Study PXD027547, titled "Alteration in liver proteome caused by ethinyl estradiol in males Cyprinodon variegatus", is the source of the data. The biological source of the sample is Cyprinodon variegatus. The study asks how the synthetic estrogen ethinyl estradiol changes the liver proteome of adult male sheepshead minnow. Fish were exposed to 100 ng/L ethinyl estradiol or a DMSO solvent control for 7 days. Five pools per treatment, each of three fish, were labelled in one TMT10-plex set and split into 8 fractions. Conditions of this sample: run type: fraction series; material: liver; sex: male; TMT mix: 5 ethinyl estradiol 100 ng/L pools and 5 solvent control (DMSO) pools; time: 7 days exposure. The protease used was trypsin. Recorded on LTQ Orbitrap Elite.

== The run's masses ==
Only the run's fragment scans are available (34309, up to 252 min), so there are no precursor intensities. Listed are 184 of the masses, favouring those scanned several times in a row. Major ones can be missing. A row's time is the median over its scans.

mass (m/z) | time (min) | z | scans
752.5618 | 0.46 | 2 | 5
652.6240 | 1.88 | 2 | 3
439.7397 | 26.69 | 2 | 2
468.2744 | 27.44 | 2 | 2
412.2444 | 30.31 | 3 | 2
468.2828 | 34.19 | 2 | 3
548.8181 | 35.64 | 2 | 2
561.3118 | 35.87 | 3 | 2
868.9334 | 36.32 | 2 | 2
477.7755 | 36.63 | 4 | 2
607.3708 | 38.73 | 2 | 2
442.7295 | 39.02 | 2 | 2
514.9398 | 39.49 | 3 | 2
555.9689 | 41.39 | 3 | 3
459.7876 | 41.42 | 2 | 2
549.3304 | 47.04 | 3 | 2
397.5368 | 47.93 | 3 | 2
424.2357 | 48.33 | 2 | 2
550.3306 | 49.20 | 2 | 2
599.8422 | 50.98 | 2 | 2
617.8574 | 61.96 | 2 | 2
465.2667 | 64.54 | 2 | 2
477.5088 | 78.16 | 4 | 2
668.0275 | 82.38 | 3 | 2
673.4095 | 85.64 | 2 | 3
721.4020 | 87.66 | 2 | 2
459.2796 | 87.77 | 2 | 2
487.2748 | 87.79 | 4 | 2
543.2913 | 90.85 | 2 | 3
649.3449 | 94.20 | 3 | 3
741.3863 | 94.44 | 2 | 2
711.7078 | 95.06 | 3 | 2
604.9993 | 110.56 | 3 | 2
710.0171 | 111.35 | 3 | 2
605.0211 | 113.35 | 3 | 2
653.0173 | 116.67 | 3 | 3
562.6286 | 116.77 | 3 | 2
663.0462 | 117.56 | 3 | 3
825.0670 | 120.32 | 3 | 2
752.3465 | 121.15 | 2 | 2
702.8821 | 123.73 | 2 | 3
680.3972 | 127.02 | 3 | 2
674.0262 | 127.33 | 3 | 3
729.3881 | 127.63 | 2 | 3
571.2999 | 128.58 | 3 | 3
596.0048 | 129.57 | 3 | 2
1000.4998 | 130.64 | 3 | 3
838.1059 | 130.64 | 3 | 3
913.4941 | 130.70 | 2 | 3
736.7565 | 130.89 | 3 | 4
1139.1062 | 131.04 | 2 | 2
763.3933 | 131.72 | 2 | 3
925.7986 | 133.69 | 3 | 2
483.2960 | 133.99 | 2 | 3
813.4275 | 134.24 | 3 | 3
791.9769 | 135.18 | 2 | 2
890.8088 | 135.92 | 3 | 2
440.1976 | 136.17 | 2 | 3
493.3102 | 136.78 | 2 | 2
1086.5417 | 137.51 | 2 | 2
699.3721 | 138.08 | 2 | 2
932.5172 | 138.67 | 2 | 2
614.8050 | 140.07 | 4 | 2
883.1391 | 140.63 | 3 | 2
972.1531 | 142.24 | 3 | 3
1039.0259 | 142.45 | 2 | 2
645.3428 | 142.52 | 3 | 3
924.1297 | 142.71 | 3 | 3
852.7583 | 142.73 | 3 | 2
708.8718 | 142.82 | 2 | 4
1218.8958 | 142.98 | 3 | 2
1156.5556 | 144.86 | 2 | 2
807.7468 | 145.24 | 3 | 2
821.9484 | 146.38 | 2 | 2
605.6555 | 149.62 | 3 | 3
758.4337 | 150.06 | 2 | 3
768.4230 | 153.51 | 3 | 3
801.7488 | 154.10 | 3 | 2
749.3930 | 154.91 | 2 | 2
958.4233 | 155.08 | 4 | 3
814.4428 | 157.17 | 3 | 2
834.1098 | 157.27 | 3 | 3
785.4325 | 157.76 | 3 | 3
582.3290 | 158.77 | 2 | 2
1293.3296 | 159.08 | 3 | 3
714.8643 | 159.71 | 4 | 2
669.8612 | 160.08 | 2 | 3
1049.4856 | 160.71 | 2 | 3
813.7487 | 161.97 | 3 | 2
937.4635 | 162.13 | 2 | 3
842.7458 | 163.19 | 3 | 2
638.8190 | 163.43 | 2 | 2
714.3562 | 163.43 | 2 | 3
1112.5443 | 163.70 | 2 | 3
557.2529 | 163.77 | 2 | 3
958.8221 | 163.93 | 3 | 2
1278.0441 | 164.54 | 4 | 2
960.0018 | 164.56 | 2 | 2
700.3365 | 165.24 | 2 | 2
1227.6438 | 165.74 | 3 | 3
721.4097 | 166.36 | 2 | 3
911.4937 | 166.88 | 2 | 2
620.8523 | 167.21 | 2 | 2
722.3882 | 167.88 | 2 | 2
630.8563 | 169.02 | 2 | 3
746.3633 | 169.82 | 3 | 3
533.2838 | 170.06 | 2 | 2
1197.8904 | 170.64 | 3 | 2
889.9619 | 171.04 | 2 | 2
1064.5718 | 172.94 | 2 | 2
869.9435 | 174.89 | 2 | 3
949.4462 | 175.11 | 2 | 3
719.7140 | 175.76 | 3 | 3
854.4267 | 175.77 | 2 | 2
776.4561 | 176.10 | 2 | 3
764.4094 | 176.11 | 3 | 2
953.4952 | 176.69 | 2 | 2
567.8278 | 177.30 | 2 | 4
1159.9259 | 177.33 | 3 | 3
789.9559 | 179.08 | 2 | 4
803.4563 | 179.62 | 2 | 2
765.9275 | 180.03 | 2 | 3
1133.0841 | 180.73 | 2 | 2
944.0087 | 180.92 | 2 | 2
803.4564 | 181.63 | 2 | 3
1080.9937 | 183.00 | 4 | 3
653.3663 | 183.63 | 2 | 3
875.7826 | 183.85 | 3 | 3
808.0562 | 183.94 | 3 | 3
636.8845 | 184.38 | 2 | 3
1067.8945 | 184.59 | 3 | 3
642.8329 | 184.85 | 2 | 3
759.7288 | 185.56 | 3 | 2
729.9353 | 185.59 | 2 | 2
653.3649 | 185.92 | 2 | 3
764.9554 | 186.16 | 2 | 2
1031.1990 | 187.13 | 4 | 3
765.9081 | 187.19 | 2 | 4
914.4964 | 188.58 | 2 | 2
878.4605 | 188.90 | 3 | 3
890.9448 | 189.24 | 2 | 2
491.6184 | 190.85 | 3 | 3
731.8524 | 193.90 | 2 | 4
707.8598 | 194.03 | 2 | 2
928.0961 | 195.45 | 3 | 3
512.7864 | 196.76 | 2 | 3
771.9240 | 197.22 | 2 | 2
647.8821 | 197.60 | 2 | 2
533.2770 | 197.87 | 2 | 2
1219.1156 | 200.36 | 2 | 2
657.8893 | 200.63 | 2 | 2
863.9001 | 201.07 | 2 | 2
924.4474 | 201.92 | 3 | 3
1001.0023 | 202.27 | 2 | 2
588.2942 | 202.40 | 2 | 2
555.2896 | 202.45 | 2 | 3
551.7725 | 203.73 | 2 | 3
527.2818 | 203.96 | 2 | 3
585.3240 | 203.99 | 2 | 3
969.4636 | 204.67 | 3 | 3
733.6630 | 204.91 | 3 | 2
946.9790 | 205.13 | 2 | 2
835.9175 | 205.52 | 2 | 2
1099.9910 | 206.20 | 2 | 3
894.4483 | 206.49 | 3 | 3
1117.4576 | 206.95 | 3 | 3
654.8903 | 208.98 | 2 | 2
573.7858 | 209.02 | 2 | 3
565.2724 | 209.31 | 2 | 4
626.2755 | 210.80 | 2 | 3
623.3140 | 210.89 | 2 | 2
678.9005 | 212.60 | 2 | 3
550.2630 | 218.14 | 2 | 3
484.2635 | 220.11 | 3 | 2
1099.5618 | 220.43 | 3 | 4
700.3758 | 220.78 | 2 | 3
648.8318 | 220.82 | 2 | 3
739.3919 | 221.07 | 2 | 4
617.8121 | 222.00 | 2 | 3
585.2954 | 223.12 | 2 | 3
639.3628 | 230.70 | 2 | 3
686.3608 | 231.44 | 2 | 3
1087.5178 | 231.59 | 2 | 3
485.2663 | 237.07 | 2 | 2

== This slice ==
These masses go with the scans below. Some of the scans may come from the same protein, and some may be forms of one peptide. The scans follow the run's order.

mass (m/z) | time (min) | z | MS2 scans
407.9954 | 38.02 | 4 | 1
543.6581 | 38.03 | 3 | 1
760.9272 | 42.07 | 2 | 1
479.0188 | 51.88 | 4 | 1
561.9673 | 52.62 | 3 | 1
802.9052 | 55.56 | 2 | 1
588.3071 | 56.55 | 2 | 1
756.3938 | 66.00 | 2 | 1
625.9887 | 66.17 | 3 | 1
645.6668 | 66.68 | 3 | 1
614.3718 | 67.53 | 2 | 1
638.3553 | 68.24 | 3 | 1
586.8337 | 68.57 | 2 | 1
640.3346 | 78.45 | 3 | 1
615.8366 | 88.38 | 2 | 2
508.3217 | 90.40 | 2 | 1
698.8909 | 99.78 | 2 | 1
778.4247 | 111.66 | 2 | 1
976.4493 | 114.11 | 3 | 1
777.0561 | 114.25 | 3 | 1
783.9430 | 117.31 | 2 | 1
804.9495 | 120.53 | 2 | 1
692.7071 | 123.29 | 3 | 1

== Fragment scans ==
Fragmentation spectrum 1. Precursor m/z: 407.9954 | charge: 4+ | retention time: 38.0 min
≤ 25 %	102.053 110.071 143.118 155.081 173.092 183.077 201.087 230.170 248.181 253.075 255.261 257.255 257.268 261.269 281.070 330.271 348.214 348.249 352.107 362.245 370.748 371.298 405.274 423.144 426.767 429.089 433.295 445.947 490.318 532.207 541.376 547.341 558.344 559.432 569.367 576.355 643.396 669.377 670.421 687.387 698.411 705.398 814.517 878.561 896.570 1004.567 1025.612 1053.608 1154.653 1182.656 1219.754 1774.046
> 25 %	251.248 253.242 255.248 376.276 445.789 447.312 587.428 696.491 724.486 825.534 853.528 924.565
Ions assigned: y1 (376.276); y2 (447.312); y3 (576.355); y4 (705.398); b1 (587.428); b2 (724.486); b3 (853.528); b4 (924.565); b5 (1053.608); b6 (1182.656); y3-H2O (558.344); y4-H2O (687.387); a1 (559.432); a2 (696.491); a3 (825.534); a4 (896.570); a5 (1025.612); a6 (1154.653); int. EA-CO (173.092); int. EA-H2O (183.077); int. EA (201.087); immonium H (110.071); cleaved tag (230.170)
Best match: [TMT6plex]-K[TMT6plex]HEAEEAK[TMT6plex]
How sure: 99%
Close rivals: n/a
Source protein: Proteasome subunit alpha type (A0A3Q2GBR2)

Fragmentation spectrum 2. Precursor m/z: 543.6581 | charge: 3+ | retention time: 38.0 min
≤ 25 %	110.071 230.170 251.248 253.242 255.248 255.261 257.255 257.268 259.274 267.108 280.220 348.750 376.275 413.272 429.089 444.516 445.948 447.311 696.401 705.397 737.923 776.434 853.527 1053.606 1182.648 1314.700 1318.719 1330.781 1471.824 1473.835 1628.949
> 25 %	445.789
The same neutral mass as scan 1, in a different charge state and at about the same time. Shared peaks include scan 1's b3, b5, b6, y1, y2 and y4.
Ions assigned: y1 (376.275); y2 (447.311); y4 (705.397); y5 (776.434); b3 (853.527); b5 (1053.606); b6 (1182.648); parent (1628.949); immonium H (110.071); cleaved tag (230.170)
Best match: [TMT6plex]-K[TMT6plex]HEAEEAK[TMT6plex]
How sure: 90%
Close rivals: n/a
Source protein: Proteasome subunit alpha type (A0A3Q2GBR2)

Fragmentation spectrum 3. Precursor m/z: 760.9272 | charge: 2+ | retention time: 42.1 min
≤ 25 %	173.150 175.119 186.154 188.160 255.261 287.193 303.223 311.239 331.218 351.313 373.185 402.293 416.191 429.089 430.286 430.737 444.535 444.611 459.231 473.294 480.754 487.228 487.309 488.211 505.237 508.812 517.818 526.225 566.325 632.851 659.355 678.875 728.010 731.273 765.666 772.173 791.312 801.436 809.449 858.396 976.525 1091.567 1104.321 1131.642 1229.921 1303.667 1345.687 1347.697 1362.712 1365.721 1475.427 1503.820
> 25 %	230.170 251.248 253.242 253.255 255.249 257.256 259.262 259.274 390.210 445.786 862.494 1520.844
Ions assigned: y1 (175.119); y4 (390.210); y5 (505.237); y6 (862.494); y9 (1091.567); b1 (331.218); b2 (430.286); b3 (487.309); b5 (659.355); b6++ (508.812); b7 (1131.642); b7++ (566.325); y4-NH3 (373.185); y5-H2O (487.228); y5-NH3 (488.211); y7-NH3++ (480.754); a1 (303.223); a2 (402.293); parent (1520.844); cleaved tag (230.170)
Best match: [TMT6plex]-TVGGDK[TMT6plex]N[Deamidated]GGTR
How sure: 99%
Close rivals: n/a
Source protein: Large ribosomal subunit protein eL6 (A0A3Q2EC37)

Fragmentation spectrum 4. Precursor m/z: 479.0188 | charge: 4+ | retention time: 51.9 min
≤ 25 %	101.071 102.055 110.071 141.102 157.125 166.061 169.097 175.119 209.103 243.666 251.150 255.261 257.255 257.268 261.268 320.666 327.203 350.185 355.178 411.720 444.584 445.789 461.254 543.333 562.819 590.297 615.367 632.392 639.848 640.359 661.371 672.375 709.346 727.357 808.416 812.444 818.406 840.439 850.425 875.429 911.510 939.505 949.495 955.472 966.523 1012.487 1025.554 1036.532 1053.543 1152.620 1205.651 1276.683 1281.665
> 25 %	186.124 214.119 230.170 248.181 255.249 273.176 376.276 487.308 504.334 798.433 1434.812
Ions assigned: y1 (376.276); y2 (504.334); y4 (632.392); b7 (966.523); b8 (1053.543); b9 (1152.620); b10 (1281.665); y2-NH3 (487.308); y4-NH3 (615.367); b7-NH3 (949.495); b8-NH3 (1036.532); a8 (1025.554); immonium Q (101.071); immonium E (102.055); immonium H (110.071); cleaved tag (230.170)
Best match: [TMT6plex]-NVIHASDSVEGAQK[TMT6plex]
How sure: 90%
Close rivals: n/a
Source protein: Nucleoside diphosphate kinase (A0A3Q2DTG4)

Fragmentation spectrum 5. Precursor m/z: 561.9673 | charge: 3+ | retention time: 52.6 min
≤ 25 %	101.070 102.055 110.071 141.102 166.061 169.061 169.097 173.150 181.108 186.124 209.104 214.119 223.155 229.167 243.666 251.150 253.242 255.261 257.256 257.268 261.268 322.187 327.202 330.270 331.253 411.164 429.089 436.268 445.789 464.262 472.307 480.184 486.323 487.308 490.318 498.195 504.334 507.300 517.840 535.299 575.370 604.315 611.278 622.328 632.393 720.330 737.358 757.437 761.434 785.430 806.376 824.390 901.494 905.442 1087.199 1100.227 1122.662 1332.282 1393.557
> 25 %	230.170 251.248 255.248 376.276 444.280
Compared with scan 4, the neutral mass is about 229.17 Da lighter. Recurring here: scan 4's y1, y2 and y4. Moved by the same mass: scan 4's b7 to 737.358, b8 to 824.390.
Ions assigned: y1 (376.276); y2 (504.334); y3 (575.370); y4 (632.393); y5 (761.434); y13++ (785.430); b2 (214.119); b3 (327.202); b4 (464.262); b5 (535.299); b6 (622.328); b7 (737.358); b8 (824.390); y2-H2O (486.323); y2-NH3 (487.308); b6-H2O (604.315); b7-NH3 (720.330); b8-H2O (806.376); b9-H2O (905.442); a2 (186.124); a4 (436.268); a5 (507.300); int. IHA (322.187); int. HASD (411.164); immonium Q (101.070); immonium E (102.055); immonium H (110.071); cleaved tag (230.170)
Best match: NVIHASDSVEGAQK[TMT6plex]
How sure: 99%
Close rivals: n/a
Source protein: Nucleoside diphosphate kinase (A0A3Q2DTG4)

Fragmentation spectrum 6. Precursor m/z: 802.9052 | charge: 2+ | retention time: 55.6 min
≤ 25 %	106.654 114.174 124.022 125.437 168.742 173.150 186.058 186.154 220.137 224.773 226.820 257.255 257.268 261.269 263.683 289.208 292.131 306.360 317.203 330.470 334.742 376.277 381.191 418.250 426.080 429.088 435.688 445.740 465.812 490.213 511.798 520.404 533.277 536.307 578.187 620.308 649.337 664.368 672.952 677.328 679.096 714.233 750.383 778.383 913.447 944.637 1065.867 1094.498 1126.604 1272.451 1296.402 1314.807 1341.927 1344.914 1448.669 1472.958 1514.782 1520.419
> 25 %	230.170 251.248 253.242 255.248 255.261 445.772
Ions assigned: y1 (376.277); y2 (536.307); y3 (664.368); b1 (317.203); b2 (418.250); b3 (533.277); b4 (620.308); b5 (677.328); b6 (778.383); a1 (289.208); a5 (649.337); a6 (750.383); cleaved tag (230.170)
Best match: [TMT6plex]-STDSGTYQC[Carbamidomethyl]K[TMT6plex]
How sure: 90%
Close rivals: n/a
Source protein: CXADR Ig-like cell adhesion molecule (A0A3Q2DU57)

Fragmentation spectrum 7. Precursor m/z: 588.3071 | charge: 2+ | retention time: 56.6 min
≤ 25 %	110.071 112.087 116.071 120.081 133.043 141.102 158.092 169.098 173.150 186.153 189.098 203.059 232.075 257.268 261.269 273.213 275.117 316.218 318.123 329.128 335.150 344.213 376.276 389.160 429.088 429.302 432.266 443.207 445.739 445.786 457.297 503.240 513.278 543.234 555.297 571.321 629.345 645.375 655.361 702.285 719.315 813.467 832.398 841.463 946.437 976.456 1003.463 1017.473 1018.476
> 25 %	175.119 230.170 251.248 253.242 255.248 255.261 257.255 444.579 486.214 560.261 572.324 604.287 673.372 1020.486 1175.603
Ions assigned: y1 (175.119); y2 (335.150); y4 (503.240); y5 (604.287); y6 (719.315); y7 (832.398); b1 (344.213); b2 (457.297); b3 (572.324); b4 (673.372); b6 (841.463); y1-NH3 (158.092); y2-NH3 (318.123); y3-NH3 (389.160); y4-NH3 (486.214); y6-NH3 (702.285); b3-NH3 (555.297); b4-H2O (655.361); a1 (316.218); a2 (429.302); a4 (645.375); a6 (813.467); parent (1175.603); int. PAC[Carbamidomethyl] (329.128); immonium R-NH3 (112.087); immonium C(cam) (133.043); cleaved tag (230.170)
Best match: [TMT6plex]-NLDTPAC[Carbamidomethyl]R
How sure: 99%
Close rivals: n/a
Source protein: Adenylate kinase 2, mitochondrial (AK2, A0A3Q2DCP3)

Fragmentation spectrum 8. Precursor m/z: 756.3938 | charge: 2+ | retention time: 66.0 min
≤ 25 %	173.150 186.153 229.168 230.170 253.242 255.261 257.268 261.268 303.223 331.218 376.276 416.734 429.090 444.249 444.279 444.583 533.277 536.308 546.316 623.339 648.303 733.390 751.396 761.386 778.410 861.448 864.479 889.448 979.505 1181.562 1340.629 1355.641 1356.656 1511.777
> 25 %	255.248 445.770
Ions assigned: y1 (376.276); y2 (536.308); y3 (623.339); y4 (751.396); y5 (864.479); y6 (979.505); y8 (1181.562); b1 (331.218); b3 (533.277); b4 (648.303); b5 (761.386); b6 (889.448); y4-H2O (733.390); a1 (303.223); a6 (861.448); parent (1511.777); cleaved tag (230.170)
Best match: [TMT6plex]-TSDDLQSC[Carbamidomethyl]K[TMT6plex]
How sure: 90%
Close rivals: n/a
Source protein: Carboxylic ester hydrolase (A0A3Q2DB06)

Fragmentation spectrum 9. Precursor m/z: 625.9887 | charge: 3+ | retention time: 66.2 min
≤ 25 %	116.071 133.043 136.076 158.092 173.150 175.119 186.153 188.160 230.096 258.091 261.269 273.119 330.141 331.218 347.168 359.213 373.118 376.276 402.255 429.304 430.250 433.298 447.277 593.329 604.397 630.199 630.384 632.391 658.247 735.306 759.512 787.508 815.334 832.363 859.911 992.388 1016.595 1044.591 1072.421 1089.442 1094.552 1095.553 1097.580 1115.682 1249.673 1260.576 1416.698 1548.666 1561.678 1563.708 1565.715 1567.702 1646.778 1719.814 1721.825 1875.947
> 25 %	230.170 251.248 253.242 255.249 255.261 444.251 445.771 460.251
Ions assigned: y1 (175.119); y3 (347.168); y4 (460.251); y6 (735.306); y7 (832.363); y8 (992.388); y9 (1089.442); b1 (359.213); b2 (430.250); b3 (787.508); b5 (1044.591); b8 (1416.698); y1-NH3 (158.092); y2-NH3 (273.119); y3-NH3 (330.141); y7-NH3 (815.334); y9-NH3 (1072.421); a1 (331.218); a2 (402.255); a3 (759.512); a5 (1016.595); parent (1875.947); int. PC[Carbamidomethyl]D (373.118); int. PC[Carbamidomethyl]PC[Carbamidomethyl]D (630.199); int. PC[Carbamidomethyl]DIGD (658.247); immonium C(cam) (133.043); cleaved tag (230.170)
Best match: [TMT6plex]-EAK[TMT6plex]PC[Carbamidomethyl]PC[Carbamidomethyl]DIGDR
How sure: 99%
Close rivals: n/a
Source protein: Carboxymethylenebutenolidase homolog (A0A3Q2DTG9)

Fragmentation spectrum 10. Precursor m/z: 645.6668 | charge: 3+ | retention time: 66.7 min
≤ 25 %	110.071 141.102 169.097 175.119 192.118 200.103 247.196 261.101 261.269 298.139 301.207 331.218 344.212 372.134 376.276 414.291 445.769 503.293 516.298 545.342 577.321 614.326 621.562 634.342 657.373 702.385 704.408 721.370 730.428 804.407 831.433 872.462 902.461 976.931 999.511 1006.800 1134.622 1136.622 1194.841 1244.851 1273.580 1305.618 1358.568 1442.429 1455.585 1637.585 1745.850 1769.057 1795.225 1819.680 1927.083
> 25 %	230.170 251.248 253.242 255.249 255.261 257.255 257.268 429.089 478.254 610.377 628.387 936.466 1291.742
Ions assigned: y1 (175.119); y5 (503.293); y7 (702.385); y8 (831.433); y9 (902.461); y10 (999.511); b1 (331.218); b2 (478.254); b3 (577.321); b4 (634.342); b5 (721.370); b7 (936.466); y6-NH3 (614.326); b5-CH4SO (657.373); b6-H2O (804.407); b7-CH4SO (872.462); cleaved tag (230.170)
Best match: [TMT6plex]-TM[Oxidation]VGSTNPAEAQAGTVR
How sure: 99%
Close rivals: n/a
Source protein: Nucleoside diphosphate kinase (A0A3Q2DTG4)

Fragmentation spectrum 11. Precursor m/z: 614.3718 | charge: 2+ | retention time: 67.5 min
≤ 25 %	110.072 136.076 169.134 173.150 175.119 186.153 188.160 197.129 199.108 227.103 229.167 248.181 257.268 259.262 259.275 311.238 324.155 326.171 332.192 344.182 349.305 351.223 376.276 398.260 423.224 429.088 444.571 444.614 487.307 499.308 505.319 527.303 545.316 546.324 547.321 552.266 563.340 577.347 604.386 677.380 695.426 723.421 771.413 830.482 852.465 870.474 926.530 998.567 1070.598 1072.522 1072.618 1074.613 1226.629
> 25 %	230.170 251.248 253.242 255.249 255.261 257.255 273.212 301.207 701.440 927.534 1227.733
Ions assigned: y1 (376.276); y2 (505.319); y3 (604.386); y4 (701.440); y4++ (351.223); y5 (830.482); y6 (927.534); b1 (301.207); b2 (398.260); b3 (527.303); b5 (723.421); b6 (852.465); y2-H2O (487.307); a1 (273.212); a3 (499.308); a5 (695.426); parent (1227.733); int. PEP (324.155); int. EPV (326.171); int. PEPV (423.224); int. PEPVE (552.266); cleaved tag (230.170)
Best match: [TMT6plex]-APEPVEK[TMT6plex]
How sure: 90%
Close rivals: n/a
Source protein: Carboxylic ester hydrolase (A0A3Q2DB06)

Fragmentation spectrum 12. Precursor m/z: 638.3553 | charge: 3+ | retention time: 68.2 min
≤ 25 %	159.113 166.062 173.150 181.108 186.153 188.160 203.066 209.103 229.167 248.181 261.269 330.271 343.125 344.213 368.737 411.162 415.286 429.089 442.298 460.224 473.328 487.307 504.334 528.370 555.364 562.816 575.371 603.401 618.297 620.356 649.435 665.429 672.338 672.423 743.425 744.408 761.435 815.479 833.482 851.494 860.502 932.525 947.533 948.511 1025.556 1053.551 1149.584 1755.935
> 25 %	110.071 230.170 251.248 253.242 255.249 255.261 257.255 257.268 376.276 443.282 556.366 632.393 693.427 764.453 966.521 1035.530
The same neutral mass as scan 4, at another charge, but 16 min later. Recurring here: scan 4's b7, b8, y1, y2 and y4.
Ions assigned: y1 (376.276); y2 (504.334); y3 (575.371); y4 (632.393); y5 (761.435); y6 (860.502); y7 (947.533); y9 (1149.584); b1 (344.213); b2 (443.282); b3 (556.366); b4 (693.427); b6 (851.494); b7 (966.521); b8 (1053.551); y2-NH3 (487.307); y5-H2O (743.425); y5-NH3 (744.408); b6-H2O (833.482); b7-H2O (948.511); a2 (415.286); a3 (528.370); a4 (665.429); a8 (1025.556); int. HA-CO (181.108); int. SD (203.066); int. HA (209.103); int. HASD (411.162); immonium H (110.071); cleaved tag (230.170)
Best match: [TMT6plex]-NVIHASDSVEGAQK[TMT6plex]
How sure: 99%
Close rivals: n/a
Source protein: Nucleoside diphosphate kinase (A0A3Q2DTG4)

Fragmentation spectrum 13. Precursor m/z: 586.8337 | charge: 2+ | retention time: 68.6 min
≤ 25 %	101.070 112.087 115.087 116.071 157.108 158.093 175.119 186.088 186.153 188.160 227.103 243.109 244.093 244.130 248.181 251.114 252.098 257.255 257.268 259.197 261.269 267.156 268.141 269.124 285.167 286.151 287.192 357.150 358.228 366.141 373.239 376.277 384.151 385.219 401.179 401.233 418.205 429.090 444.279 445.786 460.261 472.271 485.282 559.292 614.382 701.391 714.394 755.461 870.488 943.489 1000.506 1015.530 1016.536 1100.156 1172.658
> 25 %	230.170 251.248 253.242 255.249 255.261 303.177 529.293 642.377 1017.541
Ions assigned: y1 (175.119); y2 (303.177); y3 (418.205); y6 (701.391); b1 (287.192); b2 (401.233); b3 (472.271); b4 (529.293); b5 (642.377); b6 (755.461); b7 (870.488); y1-H2O (157.108); y1-NH3 (158.093); y2-H2O (285.167); y2-NH3 (286.151); y3-NH3 (401.179); a1 (259.197); a2 (373.239); a3 (444.279); a5 (614.382); parent (1172.658); int. NAG (243.109); immonium Q (101.070); immonium R-NH3 (112.087); cleaved tag (230.170)
Best match: [TMT6plex]-GNAGLLDQR
How sure: 99%
Close rivals: n/a
Source protein: Carboxylic ester hydrolase (A0A3Q2DB06)

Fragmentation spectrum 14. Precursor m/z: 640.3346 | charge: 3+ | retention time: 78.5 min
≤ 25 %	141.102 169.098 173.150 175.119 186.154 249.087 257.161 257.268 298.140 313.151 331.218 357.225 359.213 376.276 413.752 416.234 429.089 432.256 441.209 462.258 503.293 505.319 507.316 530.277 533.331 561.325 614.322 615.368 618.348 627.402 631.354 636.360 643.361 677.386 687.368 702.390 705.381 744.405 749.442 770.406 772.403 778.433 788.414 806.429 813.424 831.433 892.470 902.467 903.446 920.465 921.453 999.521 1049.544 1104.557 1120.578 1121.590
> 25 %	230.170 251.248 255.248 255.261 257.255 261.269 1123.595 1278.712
Compared with scan 10, the neutral mass is about 16.00 Da lighter. The peaks in common include that scan's b1, y1, y5, y7, y8, y9 and y10. Moved by the same mass: scan 10's b2 to 462.258, b3 to 561.325, b4 to 618.348, b5 to 705.381, b7 to 920.465.
Ions assigned: y1 (175.119); y4 (432.256); y5 (503.293); y6 (631.354); y7 (702.390); y8 (831.433); y9 (902.467); y10 (999.521); b1 (331.218); b2 (462.258); b3 (561.325); b4 (618.348); b5 (705.381); b6 (806.429); b7 (920.465); y2-NH3 (257.161); y3-H2O (357.225); y6-NH3 (614.322); y8-H2O (813.424); b5-H2O (687.368); b6-H2O (788.414); b7-NH3 (903.446); a3 (533.331); a5 (677.386); a6 (778.433); a7 (892.470); int. PAE (298.140); int. TNP (313.151); cleaved tag (230.170)
Best match: [TMT6plex]-TMVGSTNPAEAQAGTVR
How sure: 99%
Close rivals: n/a
Source protein: Nucleoside diphosphate kinase (A0A3Q2DTG4)

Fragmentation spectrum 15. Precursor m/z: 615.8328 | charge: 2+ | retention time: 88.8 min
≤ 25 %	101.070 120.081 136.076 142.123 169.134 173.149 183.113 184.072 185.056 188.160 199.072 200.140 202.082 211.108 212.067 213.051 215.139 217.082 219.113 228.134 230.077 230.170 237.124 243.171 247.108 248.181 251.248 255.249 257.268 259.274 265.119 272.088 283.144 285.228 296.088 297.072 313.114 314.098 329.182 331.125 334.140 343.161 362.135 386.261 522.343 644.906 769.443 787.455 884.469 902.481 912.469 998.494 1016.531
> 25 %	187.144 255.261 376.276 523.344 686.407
Ions assigned: y1 (376.276); y2 (523.344); y3 (686.407); y4 (787.455); y5 (902.481); y6 (1016.531); b2 (215.139); b3 (329.182); y4-H2O (769.443); y5-H2O (884.469); a2 (187.144); int. DT-H2O (199.072); int. LN-CO (200.140); int. ND-CO (202.082); int. DT (217.082); int. LN (228.134); int. ND (230.077); int. TY-CO (237.124); int. TY-H2O (247.108); int. TY (265.119); int. NDT-H2O (313.114); int. NDT (331.125); int. LND (343.161); immonium F (120.081); immonium Y (136.076); cleaved tag (230.170)
Best match: TLNDTYFK[TMT6plex]
How sure: 99%
Close rivals: n/a
Source protein: Large ribosomal subunit protein eL6 (A0A3Q2EC37)

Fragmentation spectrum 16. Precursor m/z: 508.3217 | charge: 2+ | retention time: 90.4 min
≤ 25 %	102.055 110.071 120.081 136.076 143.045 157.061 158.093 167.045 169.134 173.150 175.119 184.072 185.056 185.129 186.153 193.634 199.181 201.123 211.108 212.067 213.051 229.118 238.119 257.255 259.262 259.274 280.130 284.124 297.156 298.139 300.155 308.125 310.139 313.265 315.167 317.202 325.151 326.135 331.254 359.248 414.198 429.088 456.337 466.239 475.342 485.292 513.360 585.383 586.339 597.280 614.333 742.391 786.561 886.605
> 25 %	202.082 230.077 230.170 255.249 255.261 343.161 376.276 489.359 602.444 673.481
Ions assigned: y1 (376.276); y2 (489.359); y3 (602.444); y4 (673.481); y5 (786.561); b2 (230.077); b3 (343.161); b4 (414.198); y1-NH3 (359.248); b2-H2O (212.067); b2-NH3 (213.051); b3-H2O (325.151); b3-NH3 (326.135); a2 (202.082); a3 (315.167); int. IA (185.129); int. DI-CO (201.123); int. DI (229.118); int. DIA (300.155); cleaved tag (230.170)
Best match: NDIALIK[TMT6plex]
How sure: 25%
Close rivals: NDIAILK[TMT6plex] [25%]; NDIALLK[TMT6plex] [25%]; NDLALIK[TMT6plex] [25%]
The sequence fits with Ile and with Leu.
Source protein: pancreatic elastase II (A0A3Q2DT34)

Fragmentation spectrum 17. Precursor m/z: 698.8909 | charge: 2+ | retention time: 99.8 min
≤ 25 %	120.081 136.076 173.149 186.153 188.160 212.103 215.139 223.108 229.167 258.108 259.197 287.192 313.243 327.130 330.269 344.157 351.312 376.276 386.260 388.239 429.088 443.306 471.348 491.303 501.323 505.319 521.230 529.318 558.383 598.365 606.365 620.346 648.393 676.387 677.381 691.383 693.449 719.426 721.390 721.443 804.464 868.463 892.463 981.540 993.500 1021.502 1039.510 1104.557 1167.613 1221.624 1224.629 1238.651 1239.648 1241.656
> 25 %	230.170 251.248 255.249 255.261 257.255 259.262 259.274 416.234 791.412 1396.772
Ions assigned: y1 (376.276); y2 (505.319); y3 (606.365); y4 (721.390); y5 (868.463); y6 (981.540); b1 (287.192); b2 (416.234); b3 (529.318); b4 (676.387); b5 (791.412); b6 (892.463); b7 (1021.502); a1 (259.197); a2 (388.239); a3 (501.323); a4 (648.393); parent (1396.772); immonium F (120.081); cleaved tag (230.170)
Best match: [TMT6plex]-GEIFDTEK[TMT6plex]
How sure: 99%
Close rivals: n/a
Source protein: Large ribosomal subunit protein eL6 (A0A3Q2EC37)

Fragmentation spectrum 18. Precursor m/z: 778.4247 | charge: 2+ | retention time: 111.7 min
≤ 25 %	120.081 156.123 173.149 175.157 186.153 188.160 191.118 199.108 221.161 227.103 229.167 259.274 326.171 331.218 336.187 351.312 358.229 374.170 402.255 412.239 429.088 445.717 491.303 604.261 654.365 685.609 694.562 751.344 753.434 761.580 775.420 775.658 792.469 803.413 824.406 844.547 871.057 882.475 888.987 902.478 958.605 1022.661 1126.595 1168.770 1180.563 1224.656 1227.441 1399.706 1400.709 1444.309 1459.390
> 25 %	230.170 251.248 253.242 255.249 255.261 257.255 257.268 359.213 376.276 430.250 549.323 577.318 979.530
Ions assigned: y1 (376.276); y2 (491.303); y3 (654.365); y4 (753.434); y5 (882.475); y6 (979.530); y7 (1126.595); b1 (359.213); b2 (430.250); b3 (577.318); b5 (803.413); b6 (902.478); b8 (1180.563); b2-H2O (412.239); a1 (331.218); a2 (402.255); a3 (549.323); a5 (775.420); int. PEV (326.171); int. FPE (374.170); int. PEVYD (604.261); immonium F (120.081); cleaved tag (230.170)
Best match: [TMT6plex]-EAFPEVYDK[TMT6plex]
How sure: 99%
Close rivals: n/a
Source protein: Delta(24)-sterol reductase (A0A3Q2E8B8)

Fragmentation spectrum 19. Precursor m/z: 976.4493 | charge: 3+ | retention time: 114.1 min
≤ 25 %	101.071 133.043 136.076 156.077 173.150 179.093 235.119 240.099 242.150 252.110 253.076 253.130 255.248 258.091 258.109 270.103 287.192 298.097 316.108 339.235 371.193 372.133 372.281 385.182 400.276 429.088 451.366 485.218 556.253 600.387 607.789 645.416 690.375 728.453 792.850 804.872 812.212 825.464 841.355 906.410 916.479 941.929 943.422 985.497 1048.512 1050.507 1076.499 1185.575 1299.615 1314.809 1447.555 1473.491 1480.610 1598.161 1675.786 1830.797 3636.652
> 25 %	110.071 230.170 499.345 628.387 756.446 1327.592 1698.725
Ions assigned: y2 (253.130); b1 (287.192); b2 (400.276); b3 (499.345); b4 (628.387); b5 (756.446); b6 (916.479); b7 (1076.499); b11++ (792.850); b12 (1698.725); b13++ (906.410); b14++ (941.929); y2-H2O (235.119); b12-NH3++ (841.355); a2 (372.281); a4 (600.387); a5 (728.453); a7 (1048.512); int. EQ-H2O (240.099); int. LQ (242.150); int. HN (252.110); int. PC[Carbamidomethyl] (258.091); int. EQ (258.109); int. C[Carbamidomethyl]H-CO (270.103); int. C[Carbamidomethyl]H (298.097); int. LQE (371.193); int. NPC[Carbamidomethyl] (372.133); int. PC[Carbamidomethyl]NI (485.218); int. PC[Carbamidomethyl]NIA (556.253); immonium Q (101.071); immonium H (110.071); immonium C(cam) (133.043); immonium Y (136.076); cleaved tag (230.170)
Best match: [TMT6plex]-GIVEQC[Carbamidomethyl]C[Carbamidomethyl]HNPC[Carbamidomethyl]NIAVLQEYC[Carbamidomethyl]HP
How sure: 99%
Close rivals: n/a
Source protein: Insulin (A0A3Q2E747)

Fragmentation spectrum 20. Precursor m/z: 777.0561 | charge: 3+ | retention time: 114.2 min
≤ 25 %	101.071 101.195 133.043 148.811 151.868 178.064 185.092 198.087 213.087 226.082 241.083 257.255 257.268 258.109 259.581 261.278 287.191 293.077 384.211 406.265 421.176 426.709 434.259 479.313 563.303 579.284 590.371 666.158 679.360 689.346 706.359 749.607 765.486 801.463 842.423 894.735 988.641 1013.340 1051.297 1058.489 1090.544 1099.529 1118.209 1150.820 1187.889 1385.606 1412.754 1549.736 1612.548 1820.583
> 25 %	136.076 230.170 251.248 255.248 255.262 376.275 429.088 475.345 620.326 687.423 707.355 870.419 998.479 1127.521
Ions assigned: y1 (376.275); y2 (475.345); y3 (590.371); y4 (687.423); y5 (801.463); b1 (287.191); b2 (434.259); b3 (563.303); b4 (620.326); b5 (707.355); b6 (870.419); b7 (998.479); b8 (1127.521); b5-H2O (689.346); a2 (406.265); a5 (679.360); a6 (842.423); a8 (1099.529); int. PD-CO (185.092); int. PD (213.087); int. QE (258.109); immonium Q (101.071); immonium C(cam) (133.043); immonium Y (136.076); cleaved tag (230.170)
Best match: [TMT6plex]-GFEGSYQELC[Carbamidomethyl]QNPDVK[TMT6plex]
How sure: 99%
Close rivals: n/a
Source protein: Long-chain-fatty-acid--CoA ligase (A0A3Q2FQY4)

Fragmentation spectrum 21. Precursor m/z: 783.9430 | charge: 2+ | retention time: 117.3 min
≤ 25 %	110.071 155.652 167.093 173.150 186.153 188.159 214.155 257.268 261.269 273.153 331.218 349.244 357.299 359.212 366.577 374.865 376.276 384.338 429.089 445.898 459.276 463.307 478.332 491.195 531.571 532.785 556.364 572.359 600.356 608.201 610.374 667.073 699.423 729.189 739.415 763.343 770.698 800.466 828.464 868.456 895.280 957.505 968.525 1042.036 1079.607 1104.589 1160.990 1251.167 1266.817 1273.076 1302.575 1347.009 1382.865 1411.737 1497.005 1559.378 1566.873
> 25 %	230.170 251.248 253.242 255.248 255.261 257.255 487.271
Ions assigned: y1 (376.276); y2 (463.307); y3 (610.374); y4 (739.415); y5 (868.456); b1 (359.212); b2 (487.271); b3 (600.356); b4 (699.423); b5 (828.464); b6 (957.505); b7 (1104.589); a1 (331.218); a2 (459.276); a3 (572.359); a5 (800.466); parent (1566.873); cleaved tag (230.170)
Best match: [TMT6plex]-EQIVEEFSK[TMT6plex]
How sure: 99%
Close rivals: n/a
Source protein: Synaptotagmin binding, cytoplasmic RNA interacting protein (A0A3Q2E3C2)

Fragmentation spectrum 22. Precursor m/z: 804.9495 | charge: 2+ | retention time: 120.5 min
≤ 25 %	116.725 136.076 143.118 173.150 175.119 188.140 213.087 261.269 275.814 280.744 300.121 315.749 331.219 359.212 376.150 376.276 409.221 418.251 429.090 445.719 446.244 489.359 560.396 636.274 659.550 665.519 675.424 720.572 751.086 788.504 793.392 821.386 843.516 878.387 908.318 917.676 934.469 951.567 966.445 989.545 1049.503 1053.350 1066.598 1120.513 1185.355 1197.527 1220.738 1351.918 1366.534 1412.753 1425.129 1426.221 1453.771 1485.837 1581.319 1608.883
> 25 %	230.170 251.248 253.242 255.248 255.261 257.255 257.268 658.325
Ions assigned: y1 (376.276); y2 (489.359); y3 (560.396); y4 (675.424); y5 (788.504); y6 (951.567); y7 (1066.598); b1 (359.212); b2 (446.244); b4 (658.325); b5 (821.386); b6 (934.469); b7 (1049.503); a1 (331.219); a2 (418.251); a5 (793.392); parent (1608.883); int. SPD (300.121); int. PDY (376.150); immonium Y (136.076); cleaved tag (230.170)
Best match: [TMT6plex]-ESPDYIDALK[TMT6plex]
How sure: 99%
Close rivals: n/a
Source protein: Niemann-Pick disease, type C1 (A0A3Q2DFM1)

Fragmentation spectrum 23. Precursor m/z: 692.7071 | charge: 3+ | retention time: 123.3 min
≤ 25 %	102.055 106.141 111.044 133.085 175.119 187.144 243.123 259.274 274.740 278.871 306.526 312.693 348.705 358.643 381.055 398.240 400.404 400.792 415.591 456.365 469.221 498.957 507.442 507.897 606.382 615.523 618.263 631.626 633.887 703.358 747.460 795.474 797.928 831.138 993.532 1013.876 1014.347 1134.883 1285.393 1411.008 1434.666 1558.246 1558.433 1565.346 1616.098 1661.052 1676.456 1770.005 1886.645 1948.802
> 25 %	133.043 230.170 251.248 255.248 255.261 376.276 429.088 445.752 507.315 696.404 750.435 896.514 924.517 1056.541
Ions assigned: y1 (376.276); y2 (507.315); y3 (606.382); y5 (750.435); b6 (696.404); b6++ (348.705); b7 (795.474); b7++ (398.240); b8 (924.517); a2 (187.144); a8 (896.514); immonium E (102.055); immonium C(cam) (133.043); cleaved tag (230.170)
Best match: TIRPLDVEC[Carbamidomethyl]IEGSVMK[TMT6plex]
How sure: 90%
Close rivals: n/a
Source protein: Pyruvate dehydrogenase E1 component subunit beta (A0A3Q2DJD7)

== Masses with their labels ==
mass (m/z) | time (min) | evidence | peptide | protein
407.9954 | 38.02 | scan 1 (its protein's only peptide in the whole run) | [TMT6plex]-K[TMT6plex]HEAEEAK[TMT6plex] | Proteasome subunit alpha type (A0A3Q2GBR2) (rests on one peptide)
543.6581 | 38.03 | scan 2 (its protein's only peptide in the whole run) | [TMT6plex]-K[TMT6plex]HEAEEAK[TMT6plex] | Proteasome subunit alpha type (A0A3Q2GBR2) (rests on one peptide)
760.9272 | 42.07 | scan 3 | [TMT6plex]-TVGGDK[TMT6plex]N[Deamidated]GGTR | Large ribosomal subunit protein eL6 (A0A3Q2EC37)
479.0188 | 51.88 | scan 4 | [TMT6plex]-NVIHASDSVEGAQK[TMT6plex] | Nucleoside diphosphate kinase (A0A3Q2DTG4)
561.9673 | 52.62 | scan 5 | NVIHASDSVEGAQK[TMT6plex] | Nucleoside diphosphate kinase (A0A3Q2DTG4)
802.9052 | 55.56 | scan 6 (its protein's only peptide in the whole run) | [TMT6plex]-STDSGTYQC[Carbamidomethyl]K[TMT6plex] | CXADR Ig-like cell adhesion molecule (A0A3Q2DU57) (rests on one peptide)
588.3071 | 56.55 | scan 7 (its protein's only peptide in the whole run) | [TMT6plex]-NLDTPAC[Carbamidomethyl]R | AK2 (rests on one peptide)
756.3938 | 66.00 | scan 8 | [TMT6plex]-TSDDLQSC[Carbamidomethyl]K[TMT6plex] | Carboxylic ester hydrolase (A0A3Q2DB06)
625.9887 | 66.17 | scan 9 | [TMT6plex]-EAK[TMT6plex]PC[Carbamidomethyl]PC[Carbamidomethyl]DIGDR | Carboxymethylenebutenolidase homolog (A0A3Q2DTG9)
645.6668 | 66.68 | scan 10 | [TMT6plex]-TM[Oxidation]VGSTNPAEAQAGTVR | Nucleoside diphosphate kinase (A0A3Q2DTG4)
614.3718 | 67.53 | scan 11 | [TMT6plex]-APEPVEK[TMT6plex] | Carboxylic ester hydrolase (A0A3Q2DB06)
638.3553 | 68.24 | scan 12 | [TMT6plex]-NVIHASDSVEGAQK[TMT6plex] | Nucleoside diphosphate kinase (A0A3Q2DTG4)
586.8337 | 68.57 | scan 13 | [TMT6plex]-GNAGLLDQR | Carboxylic ester hydrolase (A0A3Q2DB06)
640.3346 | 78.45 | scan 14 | [TMT6plex]-TMVGSTNPAEAQAGTVR | Nucleoside diphosphate kinase (A0A3Q2DTG4)
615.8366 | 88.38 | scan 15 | TLNDTYFK[TMT6plex] | Large ribosomal subunit protein eL6 (A0A3Q2EC37)
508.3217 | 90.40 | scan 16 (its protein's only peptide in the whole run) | NDIALIK[TMT6plex] (I or L uncertain) | pancreatic elastase II (A0A3Q2DT34) (rests on one peptide)
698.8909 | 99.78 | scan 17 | [TMT6plex]-GEIFDTEK[TMT6plex] | Large ribosomal subunit protein eL6 (A0A3Q2EC37)
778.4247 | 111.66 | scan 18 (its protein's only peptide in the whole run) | [TMT6plex]-EAFPEVYDK[TMT6plex] | Delta(24)-sterol reductase (A0A3Q2E8B8) (rests on one peptide)
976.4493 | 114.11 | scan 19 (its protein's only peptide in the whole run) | [TMT6plex]-GIVEQC[Carbamidomethyl]C[Carbamidomethyl]HNPC[Carbamidomethyl]NIAVLQEYC[Carbamidomethyl]HP | Insulin (A0A3Q2E747) (rests on one peptide)
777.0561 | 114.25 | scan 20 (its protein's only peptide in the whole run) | [TMT6plex]-GFEGSYQELC[Carbamidomethyl]QNPDVK[TMT6plex] | Long-chain-fatty-acid--CoA ligase (A0A3Q2FQY4) (rests on one peptide)
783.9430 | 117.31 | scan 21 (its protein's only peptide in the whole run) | [TMT6plex]-EQIVEEFSK[TMT6plex] | Synaptotagmin binding, cytoplasmic RNA interacting protein (A0A3Q2E3C2) (rests on one peptide)
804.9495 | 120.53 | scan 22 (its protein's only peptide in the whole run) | [TMT6plex]-ESPDYIDALK[TMT6plex] | Niemann-Pick disease, type C1 (A0A3Q2DFM1) (rests on one peptide)
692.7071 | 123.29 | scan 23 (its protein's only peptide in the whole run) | TIRPLDVEC[Carbamidomethyl]IEGSVMK[TMT6plex] | Pyruvate dehydrogenase E1 component subunit beta (A0A3Q2DJD7) (rests on one peptide)

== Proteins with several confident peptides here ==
- Scans 3, 15 and 17: 3 peptides of Large ribosomal subunit protein eL6 (A0A3Q2EC37). These scans cover residues 66-76, 182-189 and 201-208 of its 259 residues.
- Scans 4, 5, 10, 12 and 14: 2 peptides of Nucleoside diphosphate kinase (A0A3Q2DTG4). These scans cover residues 133-149 and 159-172 of its 197 residues.
- Scans 8, 11 and 13: 3 peptides of Carboxylic ester hydrolase (A0A3Q2DB06). These scans cover residues 63-69, 186-194 and 551-559 of its 582 residues.